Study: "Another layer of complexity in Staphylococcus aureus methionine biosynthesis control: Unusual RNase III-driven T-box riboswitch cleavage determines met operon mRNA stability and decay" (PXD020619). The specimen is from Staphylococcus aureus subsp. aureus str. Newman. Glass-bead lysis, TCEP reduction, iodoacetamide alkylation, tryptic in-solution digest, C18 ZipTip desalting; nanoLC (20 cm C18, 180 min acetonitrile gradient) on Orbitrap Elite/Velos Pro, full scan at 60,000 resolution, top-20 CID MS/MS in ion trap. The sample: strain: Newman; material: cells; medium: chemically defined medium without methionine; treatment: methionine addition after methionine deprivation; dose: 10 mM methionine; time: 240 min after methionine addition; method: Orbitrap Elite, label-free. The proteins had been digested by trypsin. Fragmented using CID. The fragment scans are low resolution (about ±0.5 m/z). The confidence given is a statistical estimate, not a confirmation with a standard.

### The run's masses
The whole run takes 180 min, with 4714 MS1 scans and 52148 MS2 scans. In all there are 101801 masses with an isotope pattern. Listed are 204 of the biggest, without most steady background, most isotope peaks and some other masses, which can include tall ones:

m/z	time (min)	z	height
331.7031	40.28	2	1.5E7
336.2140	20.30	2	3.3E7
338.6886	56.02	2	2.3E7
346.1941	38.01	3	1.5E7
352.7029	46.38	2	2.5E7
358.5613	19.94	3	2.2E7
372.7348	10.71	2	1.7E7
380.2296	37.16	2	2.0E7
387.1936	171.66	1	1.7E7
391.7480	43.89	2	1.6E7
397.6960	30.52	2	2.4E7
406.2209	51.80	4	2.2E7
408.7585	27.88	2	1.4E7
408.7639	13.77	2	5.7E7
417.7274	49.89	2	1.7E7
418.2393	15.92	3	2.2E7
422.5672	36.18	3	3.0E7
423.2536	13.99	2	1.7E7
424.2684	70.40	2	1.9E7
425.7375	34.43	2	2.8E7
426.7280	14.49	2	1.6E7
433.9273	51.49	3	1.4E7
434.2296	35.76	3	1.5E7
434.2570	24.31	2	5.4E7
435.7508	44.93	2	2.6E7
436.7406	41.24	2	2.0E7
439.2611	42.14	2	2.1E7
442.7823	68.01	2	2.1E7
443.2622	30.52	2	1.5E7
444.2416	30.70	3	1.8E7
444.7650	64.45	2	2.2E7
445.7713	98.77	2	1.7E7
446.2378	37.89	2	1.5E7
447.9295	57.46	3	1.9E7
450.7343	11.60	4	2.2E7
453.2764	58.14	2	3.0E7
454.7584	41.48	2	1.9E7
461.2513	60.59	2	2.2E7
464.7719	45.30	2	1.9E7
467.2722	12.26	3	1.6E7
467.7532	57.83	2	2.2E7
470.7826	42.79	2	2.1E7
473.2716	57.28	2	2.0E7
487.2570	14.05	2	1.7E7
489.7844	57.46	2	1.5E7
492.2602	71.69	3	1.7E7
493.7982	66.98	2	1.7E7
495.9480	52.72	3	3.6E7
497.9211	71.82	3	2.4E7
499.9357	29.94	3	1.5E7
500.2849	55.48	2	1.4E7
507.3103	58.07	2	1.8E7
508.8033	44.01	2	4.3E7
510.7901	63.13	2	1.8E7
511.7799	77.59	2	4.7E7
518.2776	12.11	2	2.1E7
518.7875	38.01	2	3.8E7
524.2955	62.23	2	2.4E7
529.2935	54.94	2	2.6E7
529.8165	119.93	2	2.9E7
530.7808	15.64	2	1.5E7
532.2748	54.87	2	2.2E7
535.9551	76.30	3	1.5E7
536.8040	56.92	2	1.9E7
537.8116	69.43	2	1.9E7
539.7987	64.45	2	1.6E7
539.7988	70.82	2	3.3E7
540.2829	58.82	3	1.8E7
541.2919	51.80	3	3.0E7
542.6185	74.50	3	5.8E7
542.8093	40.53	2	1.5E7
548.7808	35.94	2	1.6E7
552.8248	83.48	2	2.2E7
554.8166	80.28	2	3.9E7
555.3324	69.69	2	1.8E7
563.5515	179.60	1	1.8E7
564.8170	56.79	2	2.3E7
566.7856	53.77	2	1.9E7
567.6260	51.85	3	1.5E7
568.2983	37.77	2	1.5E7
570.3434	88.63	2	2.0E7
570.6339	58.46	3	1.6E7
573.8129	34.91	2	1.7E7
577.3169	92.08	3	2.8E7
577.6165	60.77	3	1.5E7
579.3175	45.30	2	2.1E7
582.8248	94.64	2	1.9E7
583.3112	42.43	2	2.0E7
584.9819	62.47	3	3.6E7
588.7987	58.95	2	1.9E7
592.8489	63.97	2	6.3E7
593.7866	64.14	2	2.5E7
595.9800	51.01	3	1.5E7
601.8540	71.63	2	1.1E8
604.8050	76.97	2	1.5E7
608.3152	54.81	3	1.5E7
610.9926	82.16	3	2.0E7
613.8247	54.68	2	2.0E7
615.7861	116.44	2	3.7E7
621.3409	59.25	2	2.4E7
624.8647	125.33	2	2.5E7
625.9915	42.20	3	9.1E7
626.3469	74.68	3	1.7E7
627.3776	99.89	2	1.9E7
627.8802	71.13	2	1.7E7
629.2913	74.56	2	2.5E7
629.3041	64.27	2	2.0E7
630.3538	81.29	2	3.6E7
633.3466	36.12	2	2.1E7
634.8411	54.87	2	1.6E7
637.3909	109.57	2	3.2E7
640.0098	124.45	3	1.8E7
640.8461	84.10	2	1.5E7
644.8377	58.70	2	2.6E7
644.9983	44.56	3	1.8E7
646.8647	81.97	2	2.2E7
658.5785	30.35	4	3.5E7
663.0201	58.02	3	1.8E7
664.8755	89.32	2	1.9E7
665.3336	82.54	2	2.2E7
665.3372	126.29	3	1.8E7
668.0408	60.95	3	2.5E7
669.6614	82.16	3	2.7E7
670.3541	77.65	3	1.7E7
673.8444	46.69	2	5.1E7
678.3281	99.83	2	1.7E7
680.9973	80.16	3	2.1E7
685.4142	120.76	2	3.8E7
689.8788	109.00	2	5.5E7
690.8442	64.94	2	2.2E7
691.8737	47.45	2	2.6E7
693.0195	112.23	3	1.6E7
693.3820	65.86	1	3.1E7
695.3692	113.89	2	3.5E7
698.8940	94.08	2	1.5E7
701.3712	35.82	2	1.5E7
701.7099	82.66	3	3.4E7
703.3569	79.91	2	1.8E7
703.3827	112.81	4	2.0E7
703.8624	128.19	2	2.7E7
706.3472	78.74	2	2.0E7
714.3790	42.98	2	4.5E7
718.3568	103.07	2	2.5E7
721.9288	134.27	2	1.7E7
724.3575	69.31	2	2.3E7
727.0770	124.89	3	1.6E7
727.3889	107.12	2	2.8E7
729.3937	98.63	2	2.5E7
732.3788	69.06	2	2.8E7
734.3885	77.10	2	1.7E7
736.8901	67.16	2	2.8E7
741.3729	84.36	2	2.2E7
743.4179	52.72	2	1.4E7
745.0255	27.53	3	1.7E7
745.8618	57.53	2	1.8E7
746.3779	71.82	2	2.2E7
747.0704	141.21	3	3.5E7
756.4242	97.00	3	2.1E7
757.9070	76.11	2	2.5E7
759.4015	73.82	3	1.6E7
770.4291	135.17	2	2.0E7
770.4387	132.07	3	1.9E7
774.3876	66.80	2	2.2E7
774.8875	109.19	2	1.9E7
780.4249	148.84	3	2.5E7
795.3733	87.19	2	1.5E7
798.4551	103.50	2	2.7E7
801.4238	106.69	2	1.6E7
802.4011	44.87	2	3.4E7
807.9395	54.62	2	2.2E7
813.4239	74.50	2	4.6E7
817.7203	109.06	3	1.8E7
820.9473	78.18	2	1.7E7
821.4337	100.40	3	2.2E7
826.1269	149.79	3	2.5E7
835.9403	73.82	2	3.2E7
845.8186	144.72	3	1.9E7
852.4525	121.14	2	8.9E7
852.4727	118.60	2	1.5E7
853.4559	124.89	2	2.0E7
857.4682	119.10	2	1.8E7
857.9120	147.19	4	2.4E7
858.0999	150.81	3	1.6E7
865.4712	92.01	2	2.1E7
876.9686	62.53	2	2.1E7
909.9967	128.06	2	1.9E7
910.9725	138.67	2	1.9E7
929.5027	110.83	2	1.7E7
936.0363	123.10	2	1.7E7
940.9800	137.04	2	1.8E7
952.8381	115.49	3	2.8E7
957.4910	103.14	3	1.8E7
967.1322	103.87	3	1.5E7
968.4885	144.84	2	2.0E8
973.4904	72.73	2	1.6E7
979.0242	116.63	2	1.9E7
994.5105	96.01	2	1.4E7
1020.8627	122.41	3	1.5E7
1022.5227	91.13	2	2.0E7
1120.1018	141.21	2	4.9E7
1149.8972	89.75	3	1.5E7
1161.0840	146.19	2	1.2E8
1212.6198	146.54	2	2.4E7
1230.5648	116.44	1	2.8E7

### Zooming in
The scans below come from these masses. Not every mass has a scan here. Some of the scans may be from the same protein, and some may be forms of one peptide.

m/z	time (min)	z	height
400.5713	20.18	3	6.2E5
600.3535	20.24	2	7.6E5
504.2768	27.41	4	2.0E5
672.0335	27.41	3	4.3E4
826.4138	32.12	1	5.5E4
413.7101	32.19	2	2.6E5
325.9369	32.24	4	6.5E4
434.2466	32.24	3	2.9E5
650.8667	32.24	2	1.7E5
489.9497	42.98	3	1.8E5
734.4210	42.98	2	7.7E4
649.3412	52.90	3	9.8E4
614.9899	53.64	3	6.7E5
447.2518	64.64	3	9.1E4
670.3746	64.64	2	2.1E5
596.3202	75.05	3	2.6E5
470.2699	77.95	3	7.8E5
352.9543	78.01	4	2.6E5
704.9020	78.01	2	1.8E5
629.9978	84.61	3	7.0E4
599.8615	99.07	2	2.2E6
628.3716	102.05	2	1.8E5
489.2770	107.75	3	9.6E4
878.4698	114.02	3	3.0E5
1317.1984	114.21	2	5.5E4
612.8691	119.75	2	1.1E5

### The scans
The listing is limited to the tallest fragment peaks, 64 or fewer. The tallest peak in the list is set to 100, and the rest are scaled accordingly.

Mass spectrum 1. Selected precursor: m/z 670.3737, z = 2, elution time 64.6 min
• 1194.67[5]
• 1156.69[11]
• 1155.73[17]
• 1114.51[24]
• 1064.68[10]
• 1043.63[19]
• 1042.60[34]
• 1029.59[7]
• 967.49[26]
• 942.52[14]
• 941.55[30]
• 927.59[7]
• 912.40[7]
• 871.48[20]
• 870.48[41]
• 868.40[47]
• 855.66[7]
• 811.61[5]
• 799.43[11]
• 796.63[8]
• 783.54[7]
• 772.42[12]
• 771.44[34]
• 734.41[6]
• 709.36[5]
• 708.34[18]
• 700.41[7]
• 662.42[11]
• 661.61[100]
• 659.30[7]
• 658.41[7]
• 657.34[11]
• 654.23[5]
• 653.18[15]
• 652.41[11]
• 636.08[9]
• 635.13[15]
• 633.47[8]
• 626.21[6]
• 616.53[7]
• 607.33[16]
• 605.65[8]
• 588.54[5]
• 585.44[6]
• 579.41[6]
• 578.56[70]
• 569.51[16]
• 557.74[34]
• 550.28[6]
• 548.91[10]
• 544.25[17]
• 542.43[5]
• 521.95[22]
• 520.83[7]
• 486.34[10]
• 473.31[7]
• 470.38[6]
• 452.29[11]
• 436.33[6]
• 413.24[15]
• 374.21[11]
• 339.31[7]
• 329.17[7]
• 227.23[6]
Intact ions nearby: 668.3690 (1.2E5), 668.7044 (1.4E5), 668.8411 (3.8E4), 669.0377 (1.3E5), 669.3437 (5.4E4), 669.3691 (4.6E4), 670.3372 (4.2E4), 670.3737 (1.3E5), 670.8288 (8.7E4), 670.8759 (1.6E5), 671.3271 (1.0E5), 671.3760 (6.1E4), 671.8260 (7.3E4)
Best match: AILTAVNIMHEK
Confidence in the match: 99%
Alternatives: -
Source protein: Cell division protein ZapA (NWMN_1053, A0A0H3KC94)
Fragment matches:
- 661.61: p-H2O^2
- 578.56: y10^2
- 870.48: y7
- 771.44: y6
- 1042.60: y9
- 941.55: y8
- 521.95: y9^2
- 871.48: y7 iso1
- 1043.63: y9 iso1
- 544.25: y4
- 1155.73: y10
- 569.51: b6
- 413.24: y3
- 635.13: y11^2
- 942.52: y8 iso1
- 772.42: y6 iso1
- 452.29: b5-H2O
- 657.34: y5
- 1156.69: y10 iso1
- 1064.68: b10
- 796.63: b8
- 927.59: b9
- 470.38: b5

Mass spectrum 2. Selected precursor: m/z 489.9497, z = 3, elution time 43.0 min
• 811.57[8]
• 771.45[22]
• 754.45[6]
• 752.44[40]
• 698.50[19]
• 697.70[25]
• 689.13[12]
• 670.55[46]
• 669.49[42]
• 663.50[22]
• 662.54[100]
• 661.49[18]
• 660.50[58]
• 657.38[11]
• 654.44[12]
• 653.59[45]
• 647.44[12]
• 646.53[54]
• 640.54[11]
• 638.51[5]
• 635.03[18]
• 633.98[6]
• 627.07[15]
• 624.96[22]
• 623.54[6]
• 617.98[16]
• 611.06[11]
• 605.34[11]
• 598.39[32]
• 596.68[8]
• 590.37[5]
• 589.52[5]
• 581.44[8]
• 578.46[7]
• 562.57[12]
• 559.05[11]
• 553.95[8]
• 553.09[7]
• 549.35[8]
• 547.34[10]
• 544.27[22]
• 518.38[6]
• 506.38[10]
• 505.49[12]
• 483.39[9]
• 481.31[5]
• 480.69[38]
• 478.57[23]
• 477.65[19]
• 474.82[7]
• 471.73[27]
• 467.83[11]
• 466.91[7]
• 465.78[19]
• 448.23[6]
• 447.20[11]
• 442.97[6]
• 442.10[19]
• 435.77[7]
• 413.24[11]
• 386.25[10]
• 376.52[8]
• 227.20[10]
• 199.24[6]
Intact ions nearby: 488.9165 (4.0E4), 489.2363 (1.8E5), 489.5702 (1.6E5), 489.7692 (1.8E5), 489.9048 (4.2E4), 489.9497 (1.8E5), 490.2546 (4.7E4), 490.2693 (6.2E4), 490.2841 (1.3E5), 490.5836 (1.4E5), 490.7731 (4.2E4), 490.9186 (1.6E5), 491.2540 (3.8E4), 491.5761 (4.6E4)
Against scan 1, this peptide measures about 128.09 Da heavier. Recurring here: that scan's y3, y4, y5, y6, y10^2 and y11^2. Moved by the same mass: that scan's b5 to 598.39 (b6 here).
Best match: KAILTAVNIMHEK
Confidence in the match: 99%
Alternatives: -
Source protein: Cell division protein ZapA (NWMN_1053, A0A0H3KC94)
Fragment matches:
- 670.55: y12^2
- 598.39: b6
- 544.27: y4
- 771.45: y6
- 635.03: y11^2
- 413.24: y3
- 657.38: y5
- 386.25: y6^2 or y10^3
- 811.57: b8
- 435.77: y7^2
- 578.46: y10^2

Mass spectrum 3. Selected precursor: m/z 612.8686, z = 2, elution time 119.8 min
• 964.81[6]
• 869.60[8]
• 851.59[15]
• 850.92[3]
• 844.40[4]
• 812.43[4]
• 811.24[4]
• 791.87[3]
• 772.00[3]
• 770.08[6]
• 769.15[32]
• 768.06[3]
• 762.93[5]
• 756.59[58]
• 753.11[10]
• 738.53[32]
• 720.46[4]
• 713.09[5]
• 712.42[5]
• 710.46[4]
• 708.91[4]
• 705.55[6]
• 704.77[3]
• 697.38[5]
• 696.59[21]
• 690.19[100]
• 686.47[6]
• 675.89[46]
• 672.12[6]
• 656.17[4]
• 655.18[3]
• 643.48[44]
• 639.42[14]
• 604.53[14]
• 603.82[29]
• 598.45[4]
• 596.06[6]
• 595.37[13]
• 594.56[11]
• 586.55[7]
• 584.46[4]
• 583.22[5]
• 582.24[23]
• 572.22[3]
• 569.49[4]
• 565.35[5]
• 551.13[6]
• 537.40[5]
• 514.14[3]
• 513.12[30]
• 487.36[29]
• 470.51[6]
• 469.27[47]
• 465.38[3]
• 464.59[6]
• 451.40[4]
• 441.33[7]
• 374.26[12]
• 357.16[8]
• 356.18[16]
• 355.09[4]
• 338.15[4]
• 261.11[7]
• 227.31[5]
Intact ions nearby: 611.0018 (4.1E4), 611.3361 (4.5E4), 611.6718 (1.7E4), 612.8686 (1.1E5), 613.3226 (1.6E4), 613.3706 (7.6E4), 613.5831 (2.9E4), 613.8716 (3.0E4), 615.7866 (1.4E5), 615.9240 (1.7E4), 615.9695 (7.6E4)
Best match: [Delta:H(2)C(2)]-AGSNILGVILNK
Confidence in the match: 90%
Alternatives: -
Source protein: non-specific protein-tyrosine kinase (capB, A0A0H3K5M2)
Fragment matches:
- 756.59: y7
- 469.27: b5
- 643.48: y6
- 738.53: b8
- 603.82: p-H2O^2
- 487.36: y4
- 582.24: b6
- 356.18: b4
- 851.59: b9
- 639.42: b7
- 374.26: y3
- 869.60: y8
- 261.11: y2
- 586.55: y5
- 441.33: a5
- 583.22: b6 iso1
- 565.35: b6-NH3
- 720.46: b8-H2O
- 569.49: y5-NH3
- 710.46: a8
- 338.15: b4-H2O

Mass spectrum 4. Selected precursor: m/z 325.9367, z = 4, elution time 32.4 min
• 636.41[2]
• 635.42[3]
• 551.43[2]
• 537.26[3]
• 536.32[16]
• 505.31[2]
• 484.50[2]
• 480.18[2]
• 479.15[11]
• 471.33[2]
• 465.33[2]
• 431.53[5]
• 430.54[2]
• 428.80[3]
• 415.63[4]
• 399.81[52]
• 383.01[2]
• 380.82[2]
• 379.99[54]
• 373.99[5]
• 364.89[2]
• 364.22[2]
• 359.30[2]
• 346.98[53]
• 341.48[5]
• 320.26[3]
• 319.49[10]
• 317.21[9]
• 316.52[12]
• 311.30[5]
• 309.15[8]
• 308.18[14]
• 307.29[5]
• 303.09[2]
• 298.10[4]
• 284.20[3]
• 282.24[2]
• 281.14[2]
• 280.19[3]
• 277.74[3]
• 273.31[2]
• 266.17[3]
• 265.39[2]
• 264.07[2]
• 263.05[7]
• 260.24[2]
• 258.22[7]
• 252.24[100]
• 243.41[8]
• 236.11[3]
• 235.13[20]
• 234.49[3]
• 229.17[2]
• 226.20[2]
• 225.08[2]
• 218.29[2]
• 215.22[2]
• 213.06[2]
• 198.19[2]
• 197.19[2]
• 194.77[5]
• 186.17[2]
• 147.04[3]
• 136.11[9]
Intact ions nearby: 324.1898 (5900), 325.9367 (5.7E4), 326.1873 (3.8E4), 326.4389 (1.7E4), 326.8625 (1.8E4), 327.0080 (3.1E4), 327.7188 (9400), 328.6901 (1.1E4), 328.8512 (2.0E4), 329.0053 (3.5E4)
Best match: YVAHLVDDKIK
Confidence in the match: 98%
Alternatives: -
Source protein: Cell division protein ZapA (NWMN_1053, A0A0H3KC94)
Fragment matches:
- 252.24: y4^2
- 379.99: y10^3
- 346.98: y9^3
- 399.81: b7^2
- 235.13: a2
- 136.11: immonium Y
- 263.05: b2
- 147.04: y1
- 471.33: b4
- 260.24: y2

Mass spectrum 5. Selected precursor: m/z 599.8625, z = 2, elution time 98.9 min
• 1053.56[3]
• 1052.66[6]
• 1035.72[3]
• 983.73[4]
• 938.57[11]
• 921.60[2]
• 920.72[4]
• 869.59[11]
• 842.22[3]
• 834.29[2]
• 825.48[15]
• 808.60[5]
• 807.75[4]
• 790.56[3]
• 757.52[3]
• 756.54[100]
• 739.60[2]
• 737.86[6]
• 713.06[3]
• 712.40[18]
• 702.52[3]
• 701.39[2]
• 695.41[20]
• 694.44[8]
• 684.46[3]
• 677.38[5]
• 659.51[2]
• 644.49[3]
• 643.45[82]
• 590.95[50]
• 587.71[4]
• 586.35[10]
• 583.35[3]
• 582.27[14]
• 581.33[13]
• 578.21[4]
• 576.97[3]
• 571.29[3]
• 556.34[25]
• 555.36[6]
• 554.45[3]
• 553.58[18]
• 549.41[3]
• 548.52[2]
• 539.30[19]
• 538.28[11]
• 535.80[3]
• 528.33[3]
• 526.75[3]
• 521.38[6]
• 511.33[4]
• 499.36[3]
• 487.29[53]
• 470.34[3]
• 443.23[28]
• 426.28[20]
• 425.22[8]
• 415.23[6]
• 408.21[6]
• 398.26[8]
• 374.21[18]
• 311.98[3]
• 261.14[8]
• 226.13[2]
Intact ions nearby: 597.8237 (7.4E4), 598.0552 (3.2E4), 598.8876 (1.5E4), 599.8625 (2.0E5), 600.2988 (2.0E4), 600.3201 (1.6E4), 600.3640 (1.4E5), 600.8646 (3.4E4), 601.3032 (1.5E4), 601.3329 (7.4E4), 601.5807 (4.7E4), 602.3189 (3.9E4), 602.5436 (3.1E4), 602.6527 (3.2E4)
Against scan 3, this peptide measures about 26.01 Da lighter. The peaks in common include scan 3's y2, y3, y4, y5, y6, y7 and y8. Shifted by that mass: that scan's b5 to 443.23, b6 to 556.34, b8 to 712.40, b9 to 825.48.
Best match: AGSNILGVILNK
Confidence in the match: 99%
Alternatives: -
Source protein: non-specific protein-tyrosine kinase (capB, A0A0H3K5M2)
Fragment matches:
- 756.54: y7
- 643.45: y6
- 487.29: y4
- 590.95: p-H2O^2
- 443.23: b5
- 556.34: b6
- 695.41: b8-NH3
- 426.28: b5-NH3
- 539.30: b6-NH3
- 374.21: y3
- 712.40: b8
- 825.48: b9
- 938.57: b10
- 538.28: b6-H2O
- 869.59: y8
- 586.35: y5
- 694.44: b8-H2O
- 261.14: y2
- 425.22: b5-H2O
- 415.23: a5
- 983.73: y9
- 644.49: y6 iso1
- 470.34: y4-NH3
- 684.46: a8
- 528.33: a6
- 757.52: y7 iso1
- 535.80: y10^2

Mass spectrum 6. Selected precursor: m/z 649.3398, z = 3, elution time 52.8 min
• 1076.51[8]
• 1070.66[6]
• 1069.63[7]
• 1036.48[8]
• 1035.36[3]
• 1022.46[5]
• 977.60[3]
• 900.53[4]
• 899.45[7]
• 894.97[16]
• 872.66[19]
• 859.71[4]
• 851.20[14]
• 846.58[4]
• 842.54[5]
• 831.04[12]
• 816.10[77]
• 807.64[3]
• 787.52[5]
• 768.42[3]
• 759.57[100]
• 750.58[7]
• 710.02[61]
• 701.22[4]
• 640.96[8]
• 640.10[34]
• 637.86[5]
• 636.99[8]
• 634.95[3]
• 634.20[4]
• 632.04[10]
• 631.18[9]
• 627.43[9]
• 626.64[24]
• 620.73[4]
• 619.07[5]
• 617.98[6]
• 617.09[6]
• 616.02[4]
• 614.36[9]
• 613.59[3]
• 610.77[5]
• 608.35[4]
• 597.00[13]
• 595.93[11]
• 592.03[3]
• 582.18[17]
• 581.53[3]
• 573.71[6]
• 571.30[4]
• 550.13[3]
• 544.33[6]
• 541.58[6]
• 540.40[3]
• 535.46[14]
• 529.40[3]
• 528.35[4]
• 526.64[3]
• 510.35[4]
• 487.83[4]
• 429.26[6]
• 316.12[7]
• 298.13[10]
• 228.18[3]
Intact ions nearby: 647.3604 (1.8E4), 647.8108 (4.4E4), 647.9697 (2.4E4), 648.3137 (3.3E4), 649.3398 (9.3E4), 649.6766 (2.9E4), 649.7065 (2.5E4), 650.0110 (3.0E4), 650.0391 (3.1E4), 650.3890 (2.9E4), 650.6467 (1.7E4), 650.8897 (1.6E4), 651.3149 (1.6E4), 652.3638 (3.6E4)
Best match: DSLLVIDSEKNDKNEVK
Confidence in the match: 99%
Alternatives: -
Source protein: non-specific protein-tyrosine kinase (capB, A0A0H3K5M2)
Fragment matches:
- 759.57: y13^2
- 816.10: y14^2
- 710.02: y12^2
- 872.66: y15^2
- 582.18: y15^3
- 851.20: b15^2
- 595.93: y10^2
- 298.13: b3-H2O
- 316.12: b3
- 429.26: b4
- 528.35: b5
- 846.58: y7
- 510.35: b5-H2O
- 487.83: y8^2
- 228.18: y2-H2O

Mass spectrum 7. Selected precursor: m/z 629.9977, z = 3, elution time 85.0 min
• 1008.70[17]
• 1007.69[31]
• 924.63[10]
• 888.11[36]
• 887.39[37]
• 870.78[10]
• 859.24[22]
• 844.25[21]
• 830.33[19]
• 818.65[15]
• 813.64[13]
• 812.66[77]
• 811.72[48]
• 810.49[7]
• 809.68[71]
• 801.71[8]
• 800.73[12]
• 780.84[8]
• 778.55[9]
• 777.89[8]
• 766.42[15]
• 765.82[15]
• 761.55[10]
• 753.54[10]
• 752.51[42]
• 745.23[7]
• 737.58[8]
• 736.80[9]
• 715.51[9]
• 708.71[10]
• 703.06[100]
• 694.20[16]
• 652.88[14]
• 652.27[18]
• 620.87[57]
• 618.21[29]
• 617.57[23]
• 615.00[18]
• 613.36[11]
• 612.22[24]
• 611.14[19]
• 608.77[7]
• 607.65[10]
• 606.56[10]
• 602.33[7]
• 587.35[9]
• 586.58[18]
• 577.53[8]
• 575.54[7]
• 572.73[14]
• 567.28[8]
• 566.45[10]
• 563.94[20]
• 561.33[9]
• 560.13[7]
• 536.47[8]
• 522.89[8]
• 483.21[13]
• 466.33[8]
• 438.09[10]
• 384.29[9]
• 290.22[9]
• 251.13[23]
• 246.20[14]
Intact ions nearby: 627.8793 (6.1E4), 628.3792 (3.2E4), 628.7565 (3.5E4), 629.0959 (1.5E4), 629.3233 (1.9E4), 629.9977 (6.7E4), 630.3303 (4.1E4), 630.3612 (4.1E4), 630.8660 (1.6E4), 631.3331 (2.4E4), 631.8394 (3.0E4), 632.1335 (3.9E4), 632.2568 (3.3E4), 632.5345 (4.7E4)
Best match: unidentified

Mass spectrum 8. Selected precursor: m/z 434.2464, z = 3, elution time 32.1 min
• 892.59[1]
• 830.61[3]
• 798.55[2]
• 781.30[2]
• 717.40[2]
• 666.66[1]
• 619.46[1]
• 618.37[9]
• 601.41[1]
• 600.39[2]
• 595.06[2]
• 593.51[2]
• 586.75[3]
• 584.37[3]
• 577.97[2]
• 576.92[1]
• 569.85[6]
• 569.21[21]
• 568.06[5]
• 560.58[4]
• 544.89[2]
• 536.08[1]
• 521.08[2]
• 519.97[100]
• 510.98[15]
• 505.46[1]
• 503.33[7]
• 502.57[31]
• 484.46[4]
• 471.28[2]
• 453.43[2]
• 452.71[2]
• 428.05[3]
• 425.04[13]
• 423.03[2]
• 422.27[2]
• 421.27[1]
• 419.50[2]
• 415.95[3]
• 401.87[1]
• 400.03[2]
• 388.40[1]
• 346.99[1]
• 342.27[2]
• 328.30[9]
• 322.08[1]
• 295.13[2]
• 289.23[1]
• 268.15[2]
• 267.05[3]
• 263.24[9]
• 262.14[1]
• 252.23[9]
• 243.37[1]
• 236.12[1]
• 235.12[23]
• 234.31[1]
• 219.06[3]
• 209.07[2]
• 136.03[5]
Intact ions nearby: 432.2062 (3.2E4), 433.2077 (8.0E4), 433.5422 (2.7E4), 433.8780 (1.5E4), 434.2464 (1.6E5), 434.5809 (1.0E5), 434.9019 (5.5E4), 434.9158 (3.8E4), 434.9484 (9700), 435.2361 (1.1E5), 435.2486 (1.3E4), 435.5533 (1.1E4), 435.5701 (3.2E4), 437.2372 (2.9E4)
The same neutral mass as scan 4, at another charge and at about the same time. Recurring here: that scan's b2, b4 and y4^2.
Best match: YVAHLVDDKIK
Confidence in the match: 99%
Alternatives: -
Source protein: Cell division protein ZapA (NWMN_1053, A0A0H3KC94)
Fragment matches:
- 519.97: y9^2
- 235.12: a2
- 569.21: y10^2 or b10-H2O^2
- 510.98: y9-H2O^2
- 618.37: y5
- 252.23: y4^2
- 263.24: b2
- 484.46: y8^2
- 830.61: y7
- 415.95: y7^2
- 584.37: b5
- 798.55: b7
- 577.97: b10^2
- 717.40: y6
- 471.28: b4
- 619.46: y5 iso1

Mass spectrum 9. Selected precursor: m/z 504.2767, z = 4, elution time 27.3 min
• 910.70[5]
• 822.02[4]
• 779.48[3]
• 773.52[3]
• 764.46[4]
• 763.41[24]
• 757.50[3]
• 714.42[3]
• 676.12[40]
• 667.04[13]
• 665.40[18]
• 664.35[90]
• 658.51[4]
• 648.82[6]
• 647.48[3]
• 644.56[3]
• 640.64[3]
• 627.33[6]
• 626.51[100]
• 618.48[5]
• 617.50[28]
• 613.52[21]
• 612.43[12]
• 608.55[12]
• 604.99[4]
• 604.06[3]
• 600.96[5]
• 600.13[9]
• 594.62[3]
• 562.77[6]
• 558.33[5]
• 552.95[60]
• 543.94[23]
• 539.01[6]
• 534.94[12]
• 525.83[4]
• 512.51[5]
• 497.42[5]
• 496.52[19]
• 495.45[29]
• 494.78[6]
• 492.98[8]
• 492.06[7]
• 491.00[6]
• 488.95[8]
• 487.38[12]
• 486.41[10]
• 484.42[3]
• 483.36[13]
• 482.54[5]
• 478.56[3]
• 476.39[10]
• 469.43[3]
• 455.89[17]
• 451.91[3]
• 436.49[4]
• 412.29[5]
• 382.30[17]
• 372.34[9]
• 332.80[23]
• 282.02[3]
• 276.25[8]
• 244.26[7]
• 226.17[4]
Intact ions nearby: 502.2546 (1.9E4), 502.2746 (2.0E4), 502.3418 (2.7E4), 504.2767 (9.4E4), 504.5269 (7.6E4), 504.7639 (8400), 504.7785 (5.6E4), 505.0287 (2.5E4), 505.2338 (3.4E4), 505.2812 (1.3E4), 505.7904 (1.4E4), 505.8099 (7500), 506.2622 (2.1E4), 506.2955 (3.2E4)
Best match: SKKENTTTTLFVYEKPK
Confidence in the match: 99%
Alternatives: -
Source protein: non-specific protein-tyrosine kinase (capB, A0A0H3K5M2)
Fragment matches:
- 626.51: b11^2
- 664.35: y5
- 552.95: b10^2
- 676.12: b12^2
- 617.50: b11-H2O^2 or b16-H2O^3
- 763.41: y6
- 543.94: b10-H2O^2
- 332.80: y5^2
- 613.52: y10^2
- 665.40: y5 iso1
- 382.30: y6^2
- 455.89: y7^2
- 483.36: y4-H2O
- 667.04: b12-H2O^2
- 487.38: b9-H2O^2
- 372.34: y3
- 244.26: y2
- 562.77: y9^2
- 512.51: y8^2
- 764.46: y6 iso1
- 226.17: y2-H2O
- 822.02: b14^2
- 714.42: y12^2
- 484.42: y4-H2O iso1
- 757.50: b13^2

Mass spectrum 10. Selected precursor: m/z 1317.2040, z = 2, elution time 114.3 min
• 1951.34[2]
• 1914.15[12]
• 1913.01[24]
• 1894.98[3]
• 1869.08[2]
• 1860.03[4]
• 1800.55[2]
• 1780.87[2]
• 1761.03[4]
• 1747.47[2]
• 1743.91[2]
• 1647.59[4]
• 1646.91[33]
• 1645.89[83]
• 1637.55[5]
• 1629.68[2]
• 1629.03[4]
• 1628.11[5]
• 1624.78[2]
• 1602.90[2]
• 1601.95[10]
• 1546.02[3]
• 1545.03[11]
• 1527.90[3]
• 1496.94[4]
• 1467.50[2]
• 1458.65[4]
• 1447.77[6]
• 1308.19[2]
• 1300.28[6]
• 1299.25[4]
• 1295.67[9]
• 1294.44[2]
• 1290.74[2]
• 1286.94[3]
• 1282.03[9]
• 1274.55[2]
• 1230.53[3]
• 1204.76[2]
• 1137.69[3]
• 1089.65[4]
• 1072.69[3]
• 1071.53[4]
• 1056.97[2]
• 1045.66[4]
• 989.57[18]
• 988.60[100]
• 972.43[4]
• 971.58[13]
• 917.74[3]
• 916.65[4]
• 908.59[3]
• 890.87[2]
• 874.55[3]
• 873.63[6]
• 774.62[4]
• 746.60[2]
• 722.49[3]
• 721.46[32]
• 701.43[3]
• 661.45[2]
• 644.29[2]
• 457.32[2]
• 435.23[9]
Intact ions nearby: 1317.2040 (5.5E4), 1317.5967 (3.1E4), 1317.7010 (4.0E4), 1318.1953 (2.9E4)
Best match: RYDIIIVDTPPVNTVTDAQLYAR
Confidence in the match: 99%
Alternatives: -
Source protein: non-specific protein-tyrosine kinase (capB, A0A0H3K5M2)
Fragment matches:
- 988.60: b8
- 1645.89: y15
- 1646.91: y15 iso1
- 721.46: y6
- 1913.01: b17
- 989.57: b8 iso1
- 971.58: b8-NH3
- 1914.15: b17 iso1
- 1545.03: y14
- 435.23: b3
- 1447.77: y13
- 873.63: b7
- 1860.03: y17
- 1089.65: b9
- 1761.03: y16
- 972.43: b8-NH3 iso1
- 774.62: b6
- 1496.94: b13
- 1071.53: b9-H2O
- 1527.90: y14-NH3
- 1546.02: y14 iso1
- 1894.98: b17-H2O
- 722.49: y6 iso1
- 1137.69: y10
- 874.55: b7 iso1
- 746.60: a6
- 1743.91: y16-NH3
- 661.45: b5
- 644.29: b5-NH3

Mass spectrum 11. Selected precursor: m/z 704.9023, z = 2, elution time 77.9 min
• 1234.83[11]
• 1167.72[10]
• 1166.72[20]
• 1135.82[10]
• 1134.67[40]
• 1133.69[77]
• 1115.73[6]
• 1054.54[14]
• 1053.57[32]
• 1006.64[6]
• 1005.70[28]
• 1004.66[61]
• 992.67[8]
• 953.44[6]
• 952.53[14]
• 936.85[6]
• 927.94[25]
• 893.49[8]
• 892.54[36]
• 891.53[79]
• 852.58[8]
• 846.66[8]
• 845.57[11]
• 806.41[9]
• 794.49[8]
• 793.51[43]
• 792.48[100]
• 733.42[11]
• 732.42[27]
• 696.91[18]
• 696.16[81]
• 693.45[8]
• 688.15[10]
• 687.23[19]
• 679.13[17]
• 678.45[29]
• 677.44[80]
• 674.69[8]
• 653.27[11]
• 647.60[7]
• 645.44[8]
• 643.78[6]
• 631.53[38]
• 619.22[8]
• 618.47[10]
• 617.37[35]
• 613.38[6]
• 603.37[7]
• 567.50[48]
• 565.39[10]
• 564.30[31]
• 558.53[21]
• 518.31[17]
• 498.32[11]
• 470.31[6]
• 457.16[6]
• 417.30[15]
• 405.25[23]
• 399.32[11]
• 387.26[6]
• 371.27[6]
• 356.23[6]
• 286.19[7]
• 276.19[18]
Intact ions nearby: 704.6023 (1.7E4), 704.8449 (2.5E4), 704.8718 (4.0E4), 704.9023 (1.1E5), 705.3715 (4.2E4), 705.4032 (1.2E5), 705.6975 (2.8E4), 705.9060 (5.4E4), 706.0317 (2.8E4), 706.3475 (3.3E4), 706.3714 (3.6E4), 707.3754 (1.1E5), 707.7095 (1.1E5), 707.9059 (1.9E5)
Best match: FKELVDLFNKR
Confidence in the match: 99%
Alternatives: -
Source protein: non-specific protein-tyrosine kinase (capB, A0A0H3K5M2)
Fragment matches:
- 792.48: y6
- 696.16: p-H2O^2
- 677.44: y5
- 891.53: y7
- 1133.69: y9
- 1004.66: y8
- 567.50: y9^2
- 793.51: y6 iso1
- 1134.67: y9 iso1
- 631.53: y10^2
- 892.54: y7 iso1
- 617.37: b5
- 564.30: y4
- 678.45: y5 iso1
- 1005.70: y8 iso1
- 732.42: b6
- 405.25: b3
- 558.53: y9-H2O^2
- 276.19: b2
- 518.31: b4
- 417.30: y3
- 845.57: b7
- 1234.83: b10
- 733.42: b6 iso1
- 399.32: y3-H2O
- 618.47: b5 iso1
- 565.39: y4 iso1
- 992.67: b8
- 846.66: b7 iso1
- 286.19: y2-NH3
- 387.26: b3-H2O
- 1115.73: y9-H2O

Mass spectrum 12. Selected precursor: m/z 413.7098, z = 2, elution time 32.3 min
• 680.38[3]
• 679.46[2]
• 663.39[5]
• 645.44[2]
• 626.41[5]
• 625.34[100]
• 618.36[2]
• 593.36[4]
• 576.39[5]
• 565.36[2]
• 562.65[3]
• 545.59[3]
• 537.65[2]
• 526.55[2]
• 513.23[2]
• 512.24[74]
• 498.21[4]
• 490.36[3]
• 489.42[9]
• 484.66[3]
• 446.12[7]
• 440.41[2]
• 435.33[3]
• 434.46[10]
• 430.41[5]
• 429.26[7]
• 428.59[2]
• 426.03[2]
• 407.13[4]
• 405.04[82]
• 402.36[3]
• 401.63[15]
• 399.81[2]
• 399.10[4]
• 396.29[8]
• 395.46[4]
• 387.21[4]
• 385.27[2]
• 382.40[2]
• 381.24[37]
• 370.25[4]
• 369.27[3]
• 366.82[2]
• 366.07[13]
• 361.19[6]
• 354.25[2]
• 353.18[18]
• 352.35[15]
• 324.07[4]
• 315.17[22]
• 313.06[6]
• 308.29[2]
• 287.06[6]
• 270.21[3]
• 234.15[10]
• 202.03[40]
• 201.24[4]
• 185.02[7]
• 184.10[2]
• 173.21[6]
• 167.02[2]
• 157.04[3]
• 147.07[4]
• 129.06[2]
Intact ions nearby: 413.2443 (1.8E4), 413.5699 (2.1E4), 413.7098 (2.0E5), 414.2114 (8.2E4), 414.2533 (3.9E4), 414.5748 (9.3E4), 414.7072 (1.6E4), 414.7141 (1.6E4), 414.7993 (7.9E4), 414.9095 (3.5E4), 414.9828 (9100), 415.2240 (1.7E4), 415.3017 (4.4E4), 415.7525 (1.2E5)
Best match: SNIMFSK
Confidence in the match: 99%
Alternatives: -
Source protein: non-specific protein-tyrosine kinase (capB, A0A0H3K5M2)
Fragment matches:
- 625.34: y5
- 405.04: p-H2O^2
- 512.24: y4
- 202.03: b2
- 381.24: y3
- 315.17: b3
- 234.15: y2
- 429.26: b4-NH3
- 185.02: b2-NH3
- 446.12: b4
- 626.41: y5 iso1
- 593.36: b5
- 147.07: y1
- 680.38: b6
- 184.10: b2-H2O
- 513.23: y4 iso1
- 382.40: y3 iso1

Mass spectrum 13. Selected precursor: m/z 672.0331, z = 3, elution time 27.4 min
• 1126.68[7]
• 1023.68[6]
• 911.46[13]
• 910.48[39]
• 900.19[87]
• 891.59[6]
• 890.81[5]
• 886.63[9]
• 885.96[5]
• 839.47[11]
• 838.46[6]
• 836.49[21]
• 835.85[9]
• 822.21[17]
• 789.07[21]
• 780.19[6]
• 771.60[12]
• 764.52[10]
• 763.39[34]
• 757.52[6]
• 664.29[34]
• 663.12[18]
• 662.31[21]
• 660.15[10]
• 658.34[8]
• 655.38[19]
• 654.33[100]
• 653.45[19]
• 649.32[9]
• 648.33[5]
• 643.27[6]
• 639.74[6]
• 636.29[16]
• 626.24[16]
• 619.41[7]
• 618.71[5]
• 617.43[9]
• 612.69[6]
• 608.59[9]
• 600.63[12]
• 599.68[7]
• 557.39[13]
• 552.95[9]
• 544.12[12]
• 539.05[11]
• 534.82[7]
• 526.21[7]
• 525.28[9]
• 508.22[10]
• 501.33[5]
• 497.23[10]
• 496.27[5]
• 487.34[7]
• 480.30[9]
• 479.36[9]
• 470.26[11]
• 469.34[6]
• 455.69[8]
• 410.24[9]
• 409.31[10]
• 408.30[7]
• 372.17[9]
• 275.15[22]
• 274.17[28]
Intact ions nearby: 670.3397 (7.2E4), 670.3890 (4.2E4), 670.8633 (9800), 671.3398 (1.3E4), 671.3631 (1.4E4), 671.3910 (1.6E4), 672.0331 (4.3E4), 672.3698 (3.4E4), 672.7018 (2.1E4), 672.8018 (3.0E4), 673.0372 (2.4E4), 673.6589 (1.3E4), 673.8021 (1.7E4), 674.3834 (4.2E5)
The same neutral mass as scan 9, in a different charge state and at about the same time. Recurring here: that scan's b10^2, b11^2, b13^2, b14^2, y3, y5, y6 and y7^2.
Best match: SKKENTTTTLFVYEKPK
Confidence in the match: 99%
Alternatives: -
Source protein: non-specific protein-tyrosine kinase (capB, A0A0H3K5M2)
Fragment matches:
- 900.19: y15^2
- 910.48: y7
- 763.39: y6
- 664.29: y5
- 822.21: b14^2
- 626.24: b11^2
- 911.46: y7 iso1
- 771.60: y13^2
- 600.63: y15^3
- 409.31: y10^3
- 764.52: y6 iso1
- 372.17: y3
- 835.85: y14^2
- 617.43: b11-H2O^2 or b16-H2O^3
- 552.95: b10^2
- 455.69: y7^2
- 487.34: b9-H2O^2
- 1023.68: y8
- 757.52: b13^2
- 496.27: b9^2
- 501.33: y4
- 885.96: b15^2

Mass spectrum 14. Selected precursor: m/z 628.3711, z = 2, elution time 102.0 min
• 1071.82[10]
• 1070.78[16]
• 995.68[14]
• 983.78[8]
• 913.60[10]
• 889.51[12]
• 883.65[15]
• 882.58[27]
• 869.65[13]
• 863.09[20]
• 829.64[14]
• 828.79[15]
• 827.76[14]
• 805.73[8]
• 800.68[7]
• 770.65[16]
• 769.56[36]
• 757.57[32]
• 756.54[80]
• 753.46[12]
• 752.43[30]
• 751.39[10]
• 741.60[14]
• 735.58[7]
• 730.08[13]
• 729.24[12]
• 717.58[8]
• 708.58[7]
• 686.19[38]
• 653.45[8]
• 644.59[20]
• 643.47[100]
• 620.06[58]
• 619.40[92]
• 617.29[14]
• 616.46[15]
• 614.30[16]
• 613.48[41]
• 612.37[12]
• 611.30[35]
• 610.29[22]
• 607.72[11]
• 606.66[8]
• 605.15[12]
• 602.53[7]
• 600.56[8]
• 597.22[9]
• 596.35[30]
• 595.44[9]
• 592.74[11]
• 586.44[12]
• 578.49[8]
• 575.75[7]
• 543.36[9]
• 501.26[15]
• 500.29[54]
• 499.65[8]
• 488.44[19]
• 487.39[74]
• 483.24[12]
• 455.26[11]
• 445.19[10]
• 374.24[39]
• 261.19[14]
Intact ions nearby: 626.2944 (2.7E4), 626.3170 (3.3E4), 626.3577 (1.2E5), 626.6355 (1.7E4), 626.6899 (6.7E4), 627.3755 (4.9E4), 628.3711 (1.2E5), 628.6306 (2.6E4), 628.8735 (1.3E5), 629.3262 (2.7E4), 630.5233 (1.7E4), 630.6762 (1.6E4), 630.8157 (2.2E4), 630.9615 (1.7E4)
Best match: [Carbamidomethyl]-AGSNILGVILNK
Confidence in the match: 30%
Alternatives: another sequence or form (prob. 70%)
Source protein: non-specific protein-tyrosine kinase (capB, A0A0H3K5M2), if the peptide is right
Fragment matches:
- 643.47: y6
- 619.40: p-H2O^2
- 756.54: y7
- 487.39: y4
- 500.29: b5
- 613.48: b6
- 374.24: y3
- 769.56: b8
- 757.57: y7 iso1
- 596.35: b6-NH3
- 752.43: b8-NH3
- 882.58: b9
- 644.59: y6 iso1
- 488.44: y4 iso1
- 614.30: b6 iso1
- 1070.78: y10
- 770.65: b8 iso1
- 501.26: b5 iso1
- 883.65: b9 iso1
- 995.68: b10
- 261.19: y2
- 869.65: y8
- 753.46: b8-NH3 iso1
- 483.24: b5-NH3
- 586.44: y5
- 1071.82: y10 iso1
- 751.39: b8-H2O
- 597.22: b6-NH3 iso1
- 595.44: b6-H2O
- 983.78: y9
- 653.45: b7-NH3

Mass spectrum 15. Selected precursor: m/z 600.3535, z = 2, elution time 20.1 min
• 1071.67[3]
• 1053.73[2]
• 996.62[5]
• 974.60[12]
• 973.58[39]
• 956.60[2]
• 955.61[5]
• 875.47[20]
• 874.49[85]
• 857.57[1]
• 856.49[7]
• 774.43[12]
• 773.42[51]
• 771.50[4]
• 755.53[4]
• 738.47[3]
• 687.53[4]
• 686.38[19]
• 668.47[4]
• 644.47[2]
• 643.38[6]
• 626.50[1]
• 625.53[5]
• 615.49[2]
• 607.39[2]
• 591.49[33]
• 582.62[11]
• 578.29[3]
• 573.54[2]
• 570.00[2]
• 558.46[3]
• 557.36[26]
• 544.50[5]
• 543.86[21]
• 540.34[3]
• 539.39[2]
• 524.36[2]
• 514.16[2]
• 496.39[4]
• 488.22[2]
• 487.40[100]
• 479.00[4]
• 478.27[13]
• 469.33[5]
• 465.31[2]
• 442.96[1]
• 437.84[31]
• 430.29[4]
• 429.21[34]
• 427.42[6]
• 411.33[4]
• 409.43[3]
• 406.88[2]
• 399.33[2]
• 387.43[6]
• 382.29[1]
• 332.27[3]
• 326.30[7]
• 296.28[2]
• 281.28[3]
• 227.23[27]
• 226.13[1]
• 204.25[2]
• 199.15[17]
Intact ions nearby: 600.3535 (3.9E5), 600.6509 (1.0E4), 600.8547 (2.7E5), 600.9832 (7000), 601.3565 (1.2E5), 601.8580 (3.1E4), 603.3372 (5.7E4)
Best match: LLVTSEKPGAGK
Confidence in the match: 99%
Alternatives: -
Source protein: non-specific protein-tyrosine kinase (capB, A0A0H3K5M2)
Fragment matches:
- 487.40: y10^2
- 874.49: y9
- 773.42: y8
- 973.58: y10
- 429.21: y5
- 591.49: p-H2O^2
- 437.84: y9^2
- 227.23: b2
- 557.36: y6
- 543.86: y11^2
- 875.47: y9 iso1
- 686.38: y7
- 199.15: a2
- 478.27: y10-H2O^2
- 974.60: y10 iso1
- 774.43: y8 iso1
- 326.30: b3
- 856.49: y9-H2O
- 643.38: b6
- 387.43: y8^2
- 427.42: b4
- 996.62: b10
- 955.61: y10-H2O
- 687.53: y7 iso1
- 771.50: b7
- 755.53: y8-H2O
- 496.39: b5-H2O
- 411.33: y5-H2O
- 668.47: y7-H2O
- 430.29: y5 iso1
- 558.46: y6 iso1
- 409.43: b4-H2O
- 332.27: y4
- 540.34: y6-NH3
- 204.25: y2
- 644.47: b6 iso1
- 1053.73: b11
- 857.57: y9-H2O iso1

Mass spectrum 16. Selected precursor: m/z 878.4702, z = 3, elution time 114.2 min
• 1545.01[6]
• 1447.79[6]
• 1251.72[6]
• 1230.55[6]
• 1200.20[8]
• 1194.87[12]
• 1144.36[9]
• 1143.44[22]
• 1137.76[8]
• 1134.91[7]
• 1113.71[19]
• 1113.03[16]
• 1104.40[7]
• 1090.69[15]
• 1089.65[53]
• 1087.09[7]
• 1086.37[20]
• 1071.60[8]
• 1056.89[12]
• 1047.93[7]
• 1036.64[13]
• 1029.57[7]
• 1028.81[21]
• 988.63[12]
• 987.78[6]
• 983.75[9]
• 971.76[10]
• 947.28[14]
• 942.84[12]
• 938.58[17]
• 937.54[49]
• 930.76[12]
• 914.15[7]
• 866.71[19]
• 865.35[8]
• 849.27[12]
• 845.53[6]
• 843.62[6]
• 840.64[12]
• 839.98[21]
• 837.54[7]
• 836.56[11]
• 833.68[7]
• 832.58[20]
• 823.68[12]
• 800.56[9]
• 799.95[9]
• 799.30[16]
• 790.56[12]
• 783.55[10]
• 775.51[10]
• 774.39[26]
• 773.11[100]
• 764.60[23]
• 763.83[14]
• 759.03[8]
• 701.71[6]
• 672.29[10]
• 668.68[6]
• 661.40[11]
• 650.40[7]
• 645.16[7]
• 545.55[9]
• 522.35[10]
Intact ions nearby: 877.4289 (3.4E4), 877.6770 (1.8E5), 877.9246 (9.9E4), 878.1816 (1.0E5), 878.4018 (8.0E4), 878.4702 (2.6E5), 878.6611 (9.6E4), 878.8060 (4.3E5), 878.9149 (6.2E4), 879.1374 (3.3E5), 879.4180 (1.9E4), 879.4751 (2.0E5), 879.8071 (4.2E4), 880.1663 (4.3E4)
The same neutral mass as scan 10, at another charge and at about the same time. Recurring here: scan 10's b5, b6, b8, b9, y10, y13 and y14.
Best match: RYDIIIVDTPPVNTVTDAQLYAR
Confidence in the match: 99%
Alternatives: -
Source protein: non-specific protein-tyrosine kinase (capB, A0A0H3K5M2)
Fragment matches:
- 773.11: y14^2
- 1089.65: b9
- 937.54: y8
- 774.39: b6
- 839.98: b15-H2O^2
- 938.58: y8 iso1
- 799.30: b14^2
- 1113.03: b20^2
- 1090.69: b9 iso1
- 1036.64: y9
- 1056.89: b19^2
- 930.76: y17^2
- 823.68: y15^2
- 1194.87: b21^2
- 790.56: b14-H2O^2
- 988.63: b8
- 849.27: b15^2
- 836.56: y7
- 661.40: b5
- 522.35: y4
- 775.51: b6 iso1
- 983.75: b18-H2O^2
- 545.55: b9^2
- 1071.60: b9-H2O
- 1137.76: y10
- 650.40: y5
- 837.54: y7 iso1
- 1447.79: y13
- 1545.01: y14
- 845.53: a7
- 1251.72: y11

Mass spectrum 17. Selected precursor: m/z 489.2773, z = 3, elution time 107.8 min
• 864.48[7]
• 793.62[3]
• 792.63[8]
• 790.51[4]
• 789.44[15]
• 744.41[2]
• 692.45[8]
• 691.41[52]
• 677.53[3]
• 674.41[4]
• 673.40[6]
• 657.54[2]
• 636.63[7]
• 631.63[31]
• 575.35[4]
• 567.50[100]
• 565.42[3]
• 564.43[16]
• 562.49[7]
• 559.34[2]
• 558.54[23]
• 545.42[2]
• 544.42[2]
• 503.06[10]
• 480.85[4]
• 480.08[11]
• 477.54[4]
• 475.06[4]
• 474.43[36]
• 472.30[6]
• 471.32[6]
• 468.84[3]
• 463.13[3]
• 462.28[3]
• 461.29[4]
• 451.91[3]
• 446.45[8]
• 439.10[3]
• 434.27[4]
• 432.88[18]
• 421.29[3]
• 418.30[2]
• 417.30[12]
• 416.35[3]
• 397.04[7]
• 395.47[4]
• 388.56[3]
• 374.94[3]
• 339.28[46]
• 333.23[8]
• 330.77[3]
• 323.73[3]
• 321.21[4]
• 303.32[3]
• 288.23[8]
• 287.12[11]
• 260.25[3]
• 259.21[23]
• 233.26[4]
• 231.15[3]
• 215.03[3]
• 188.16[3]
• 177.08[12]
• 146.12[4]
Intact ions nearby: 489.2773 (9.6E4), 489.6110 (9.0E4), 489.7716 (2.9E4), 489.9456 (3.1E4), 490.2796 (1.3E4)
Compared with scan 11, this peptide measures about 57.02 Da heavier. The peaks in common include scan 11's y3, y4, y5, y9^2 and y10^2. Shifted by that mass: scan 11's b2 to 333.23, b4 to 575.35, b6 to 789.44.
Best match: [Carbamidomethyl]-FKELVDLFNKR
Confidence in the match: 75%
Alternatives: FK[Carbamidomethyl]ELVDLFNKR (prob. 5%); another sequence or form (prob. 20%)
Localization is not certain.
Source protein: non-specific protein-tyrosine kinase (capB, A0A0H3K5M2)
Fragment matches for the leading candidate:
- 567.50: y9^2
- 339.28: y5^2
- 631.63: y10^2
- 558.54: y9-H2O^2
- 259.21: y6-H2O^3 or y6-NH3^3
- 564.43: y4
- 789.44: b6
- 177.08: a1
- 417.30: y3
- 503.06: y8^2
- 446.45: y7^2
- 333.23: b2
- 790.51: b6 iso1
- 434.27: a3
- 575.35: b4
- 677.53: y5
- 451.91: b7^2
- 303.32: y2
- 565.42: y4 iso1
- 418.30: y3 iso1

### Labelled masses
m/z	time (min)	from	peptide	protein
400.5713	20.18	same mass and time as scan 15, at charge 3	LLVTSEKPGAGK	capB
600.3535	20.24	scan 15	LLVTSEKPGAGK	capB
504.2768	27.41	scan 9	SKKENTTTTLFVYEKPK	capB
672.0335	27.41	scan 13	SKKENTTTTLFVYEKPK	capB
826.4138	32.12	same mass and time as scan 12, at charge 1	SNIMFSK	capB
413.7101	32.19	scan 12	SNIMFSK	capB
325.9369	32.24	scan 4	YVAHLVDDKIK	Cell division protein ZapA (A0A0H3KC94)
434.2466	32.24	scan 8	YVAHLVDDKIK	Cell division protein ZapA (A0A0H3KC94)
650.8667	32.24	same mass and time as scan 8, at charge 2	YVAHLVDDKIK	Cell division protein ZapA (A0A0H3KC94)
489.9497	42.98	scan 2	KAILTAVNIMHEK	Cell division protein ZapA (A0A0H3KC94)
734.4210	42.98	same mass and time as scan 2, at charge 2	KAILTAVNIMHEK	Cell division protein ZapA (A0A0H3KC94)
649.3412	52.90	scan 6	DSLLVIDSEKNDKNEVK	capB
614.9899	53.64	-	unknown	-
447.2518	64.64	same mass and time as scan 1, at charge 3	AILTAVNIMHEK	Cell division protein ZapA (A0A0H3KC94)
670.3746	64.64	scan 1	AILTAVNIMHEK	Cell division protein ZapA (A0A0H3KC94)
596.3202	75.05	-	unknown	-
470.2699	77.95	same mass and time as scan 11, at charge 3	FKELVDLFNKR	capB
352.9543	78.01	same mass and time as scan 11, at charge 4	FKELVDLFNKR	capB
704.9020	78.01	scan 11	FKELVDLFNKR	capB
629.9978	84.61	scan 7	unknown	-
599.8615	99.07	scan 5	AGSNILGVILNK	capB
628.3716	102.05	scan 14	[Carbamidomethyl]-AGSNILGVILNK (only a guess)	capB, if the peptide is right
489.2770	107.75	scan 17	[Carbamidomethyl]-FKELVDLFNKR (site uncertain)	capB
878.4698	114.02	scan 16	RYDIIIVDTPPVNTVTDAQLYAR	capB
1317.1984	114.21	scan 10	RYDIIIVDTPPVNTVTDAQLYAR	capB
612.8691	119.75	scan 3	[Delta:H(2)C(2)]-AGSNILGVILNK	capB

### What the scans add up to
- Scans 1, 2, 4 and 8: 3 peptides of Cell division protein ZapA (NWMN_1053, A0A0H3KC94). These scans cover residues 30-40 and 54-66 of its 88 residues.
- Scans 3, 5, 6, 9, 10, 11, 12, 13, 15, 16 and 17: 7 peptides of non-specific protein-tyrosine kinase (capB, A0A0H3K5M2). These scans cover residues 5-21, 33-39, 47-58, 143-175, 179-195 and 204-215 of its 231 residues. Scan 14 may belong here too.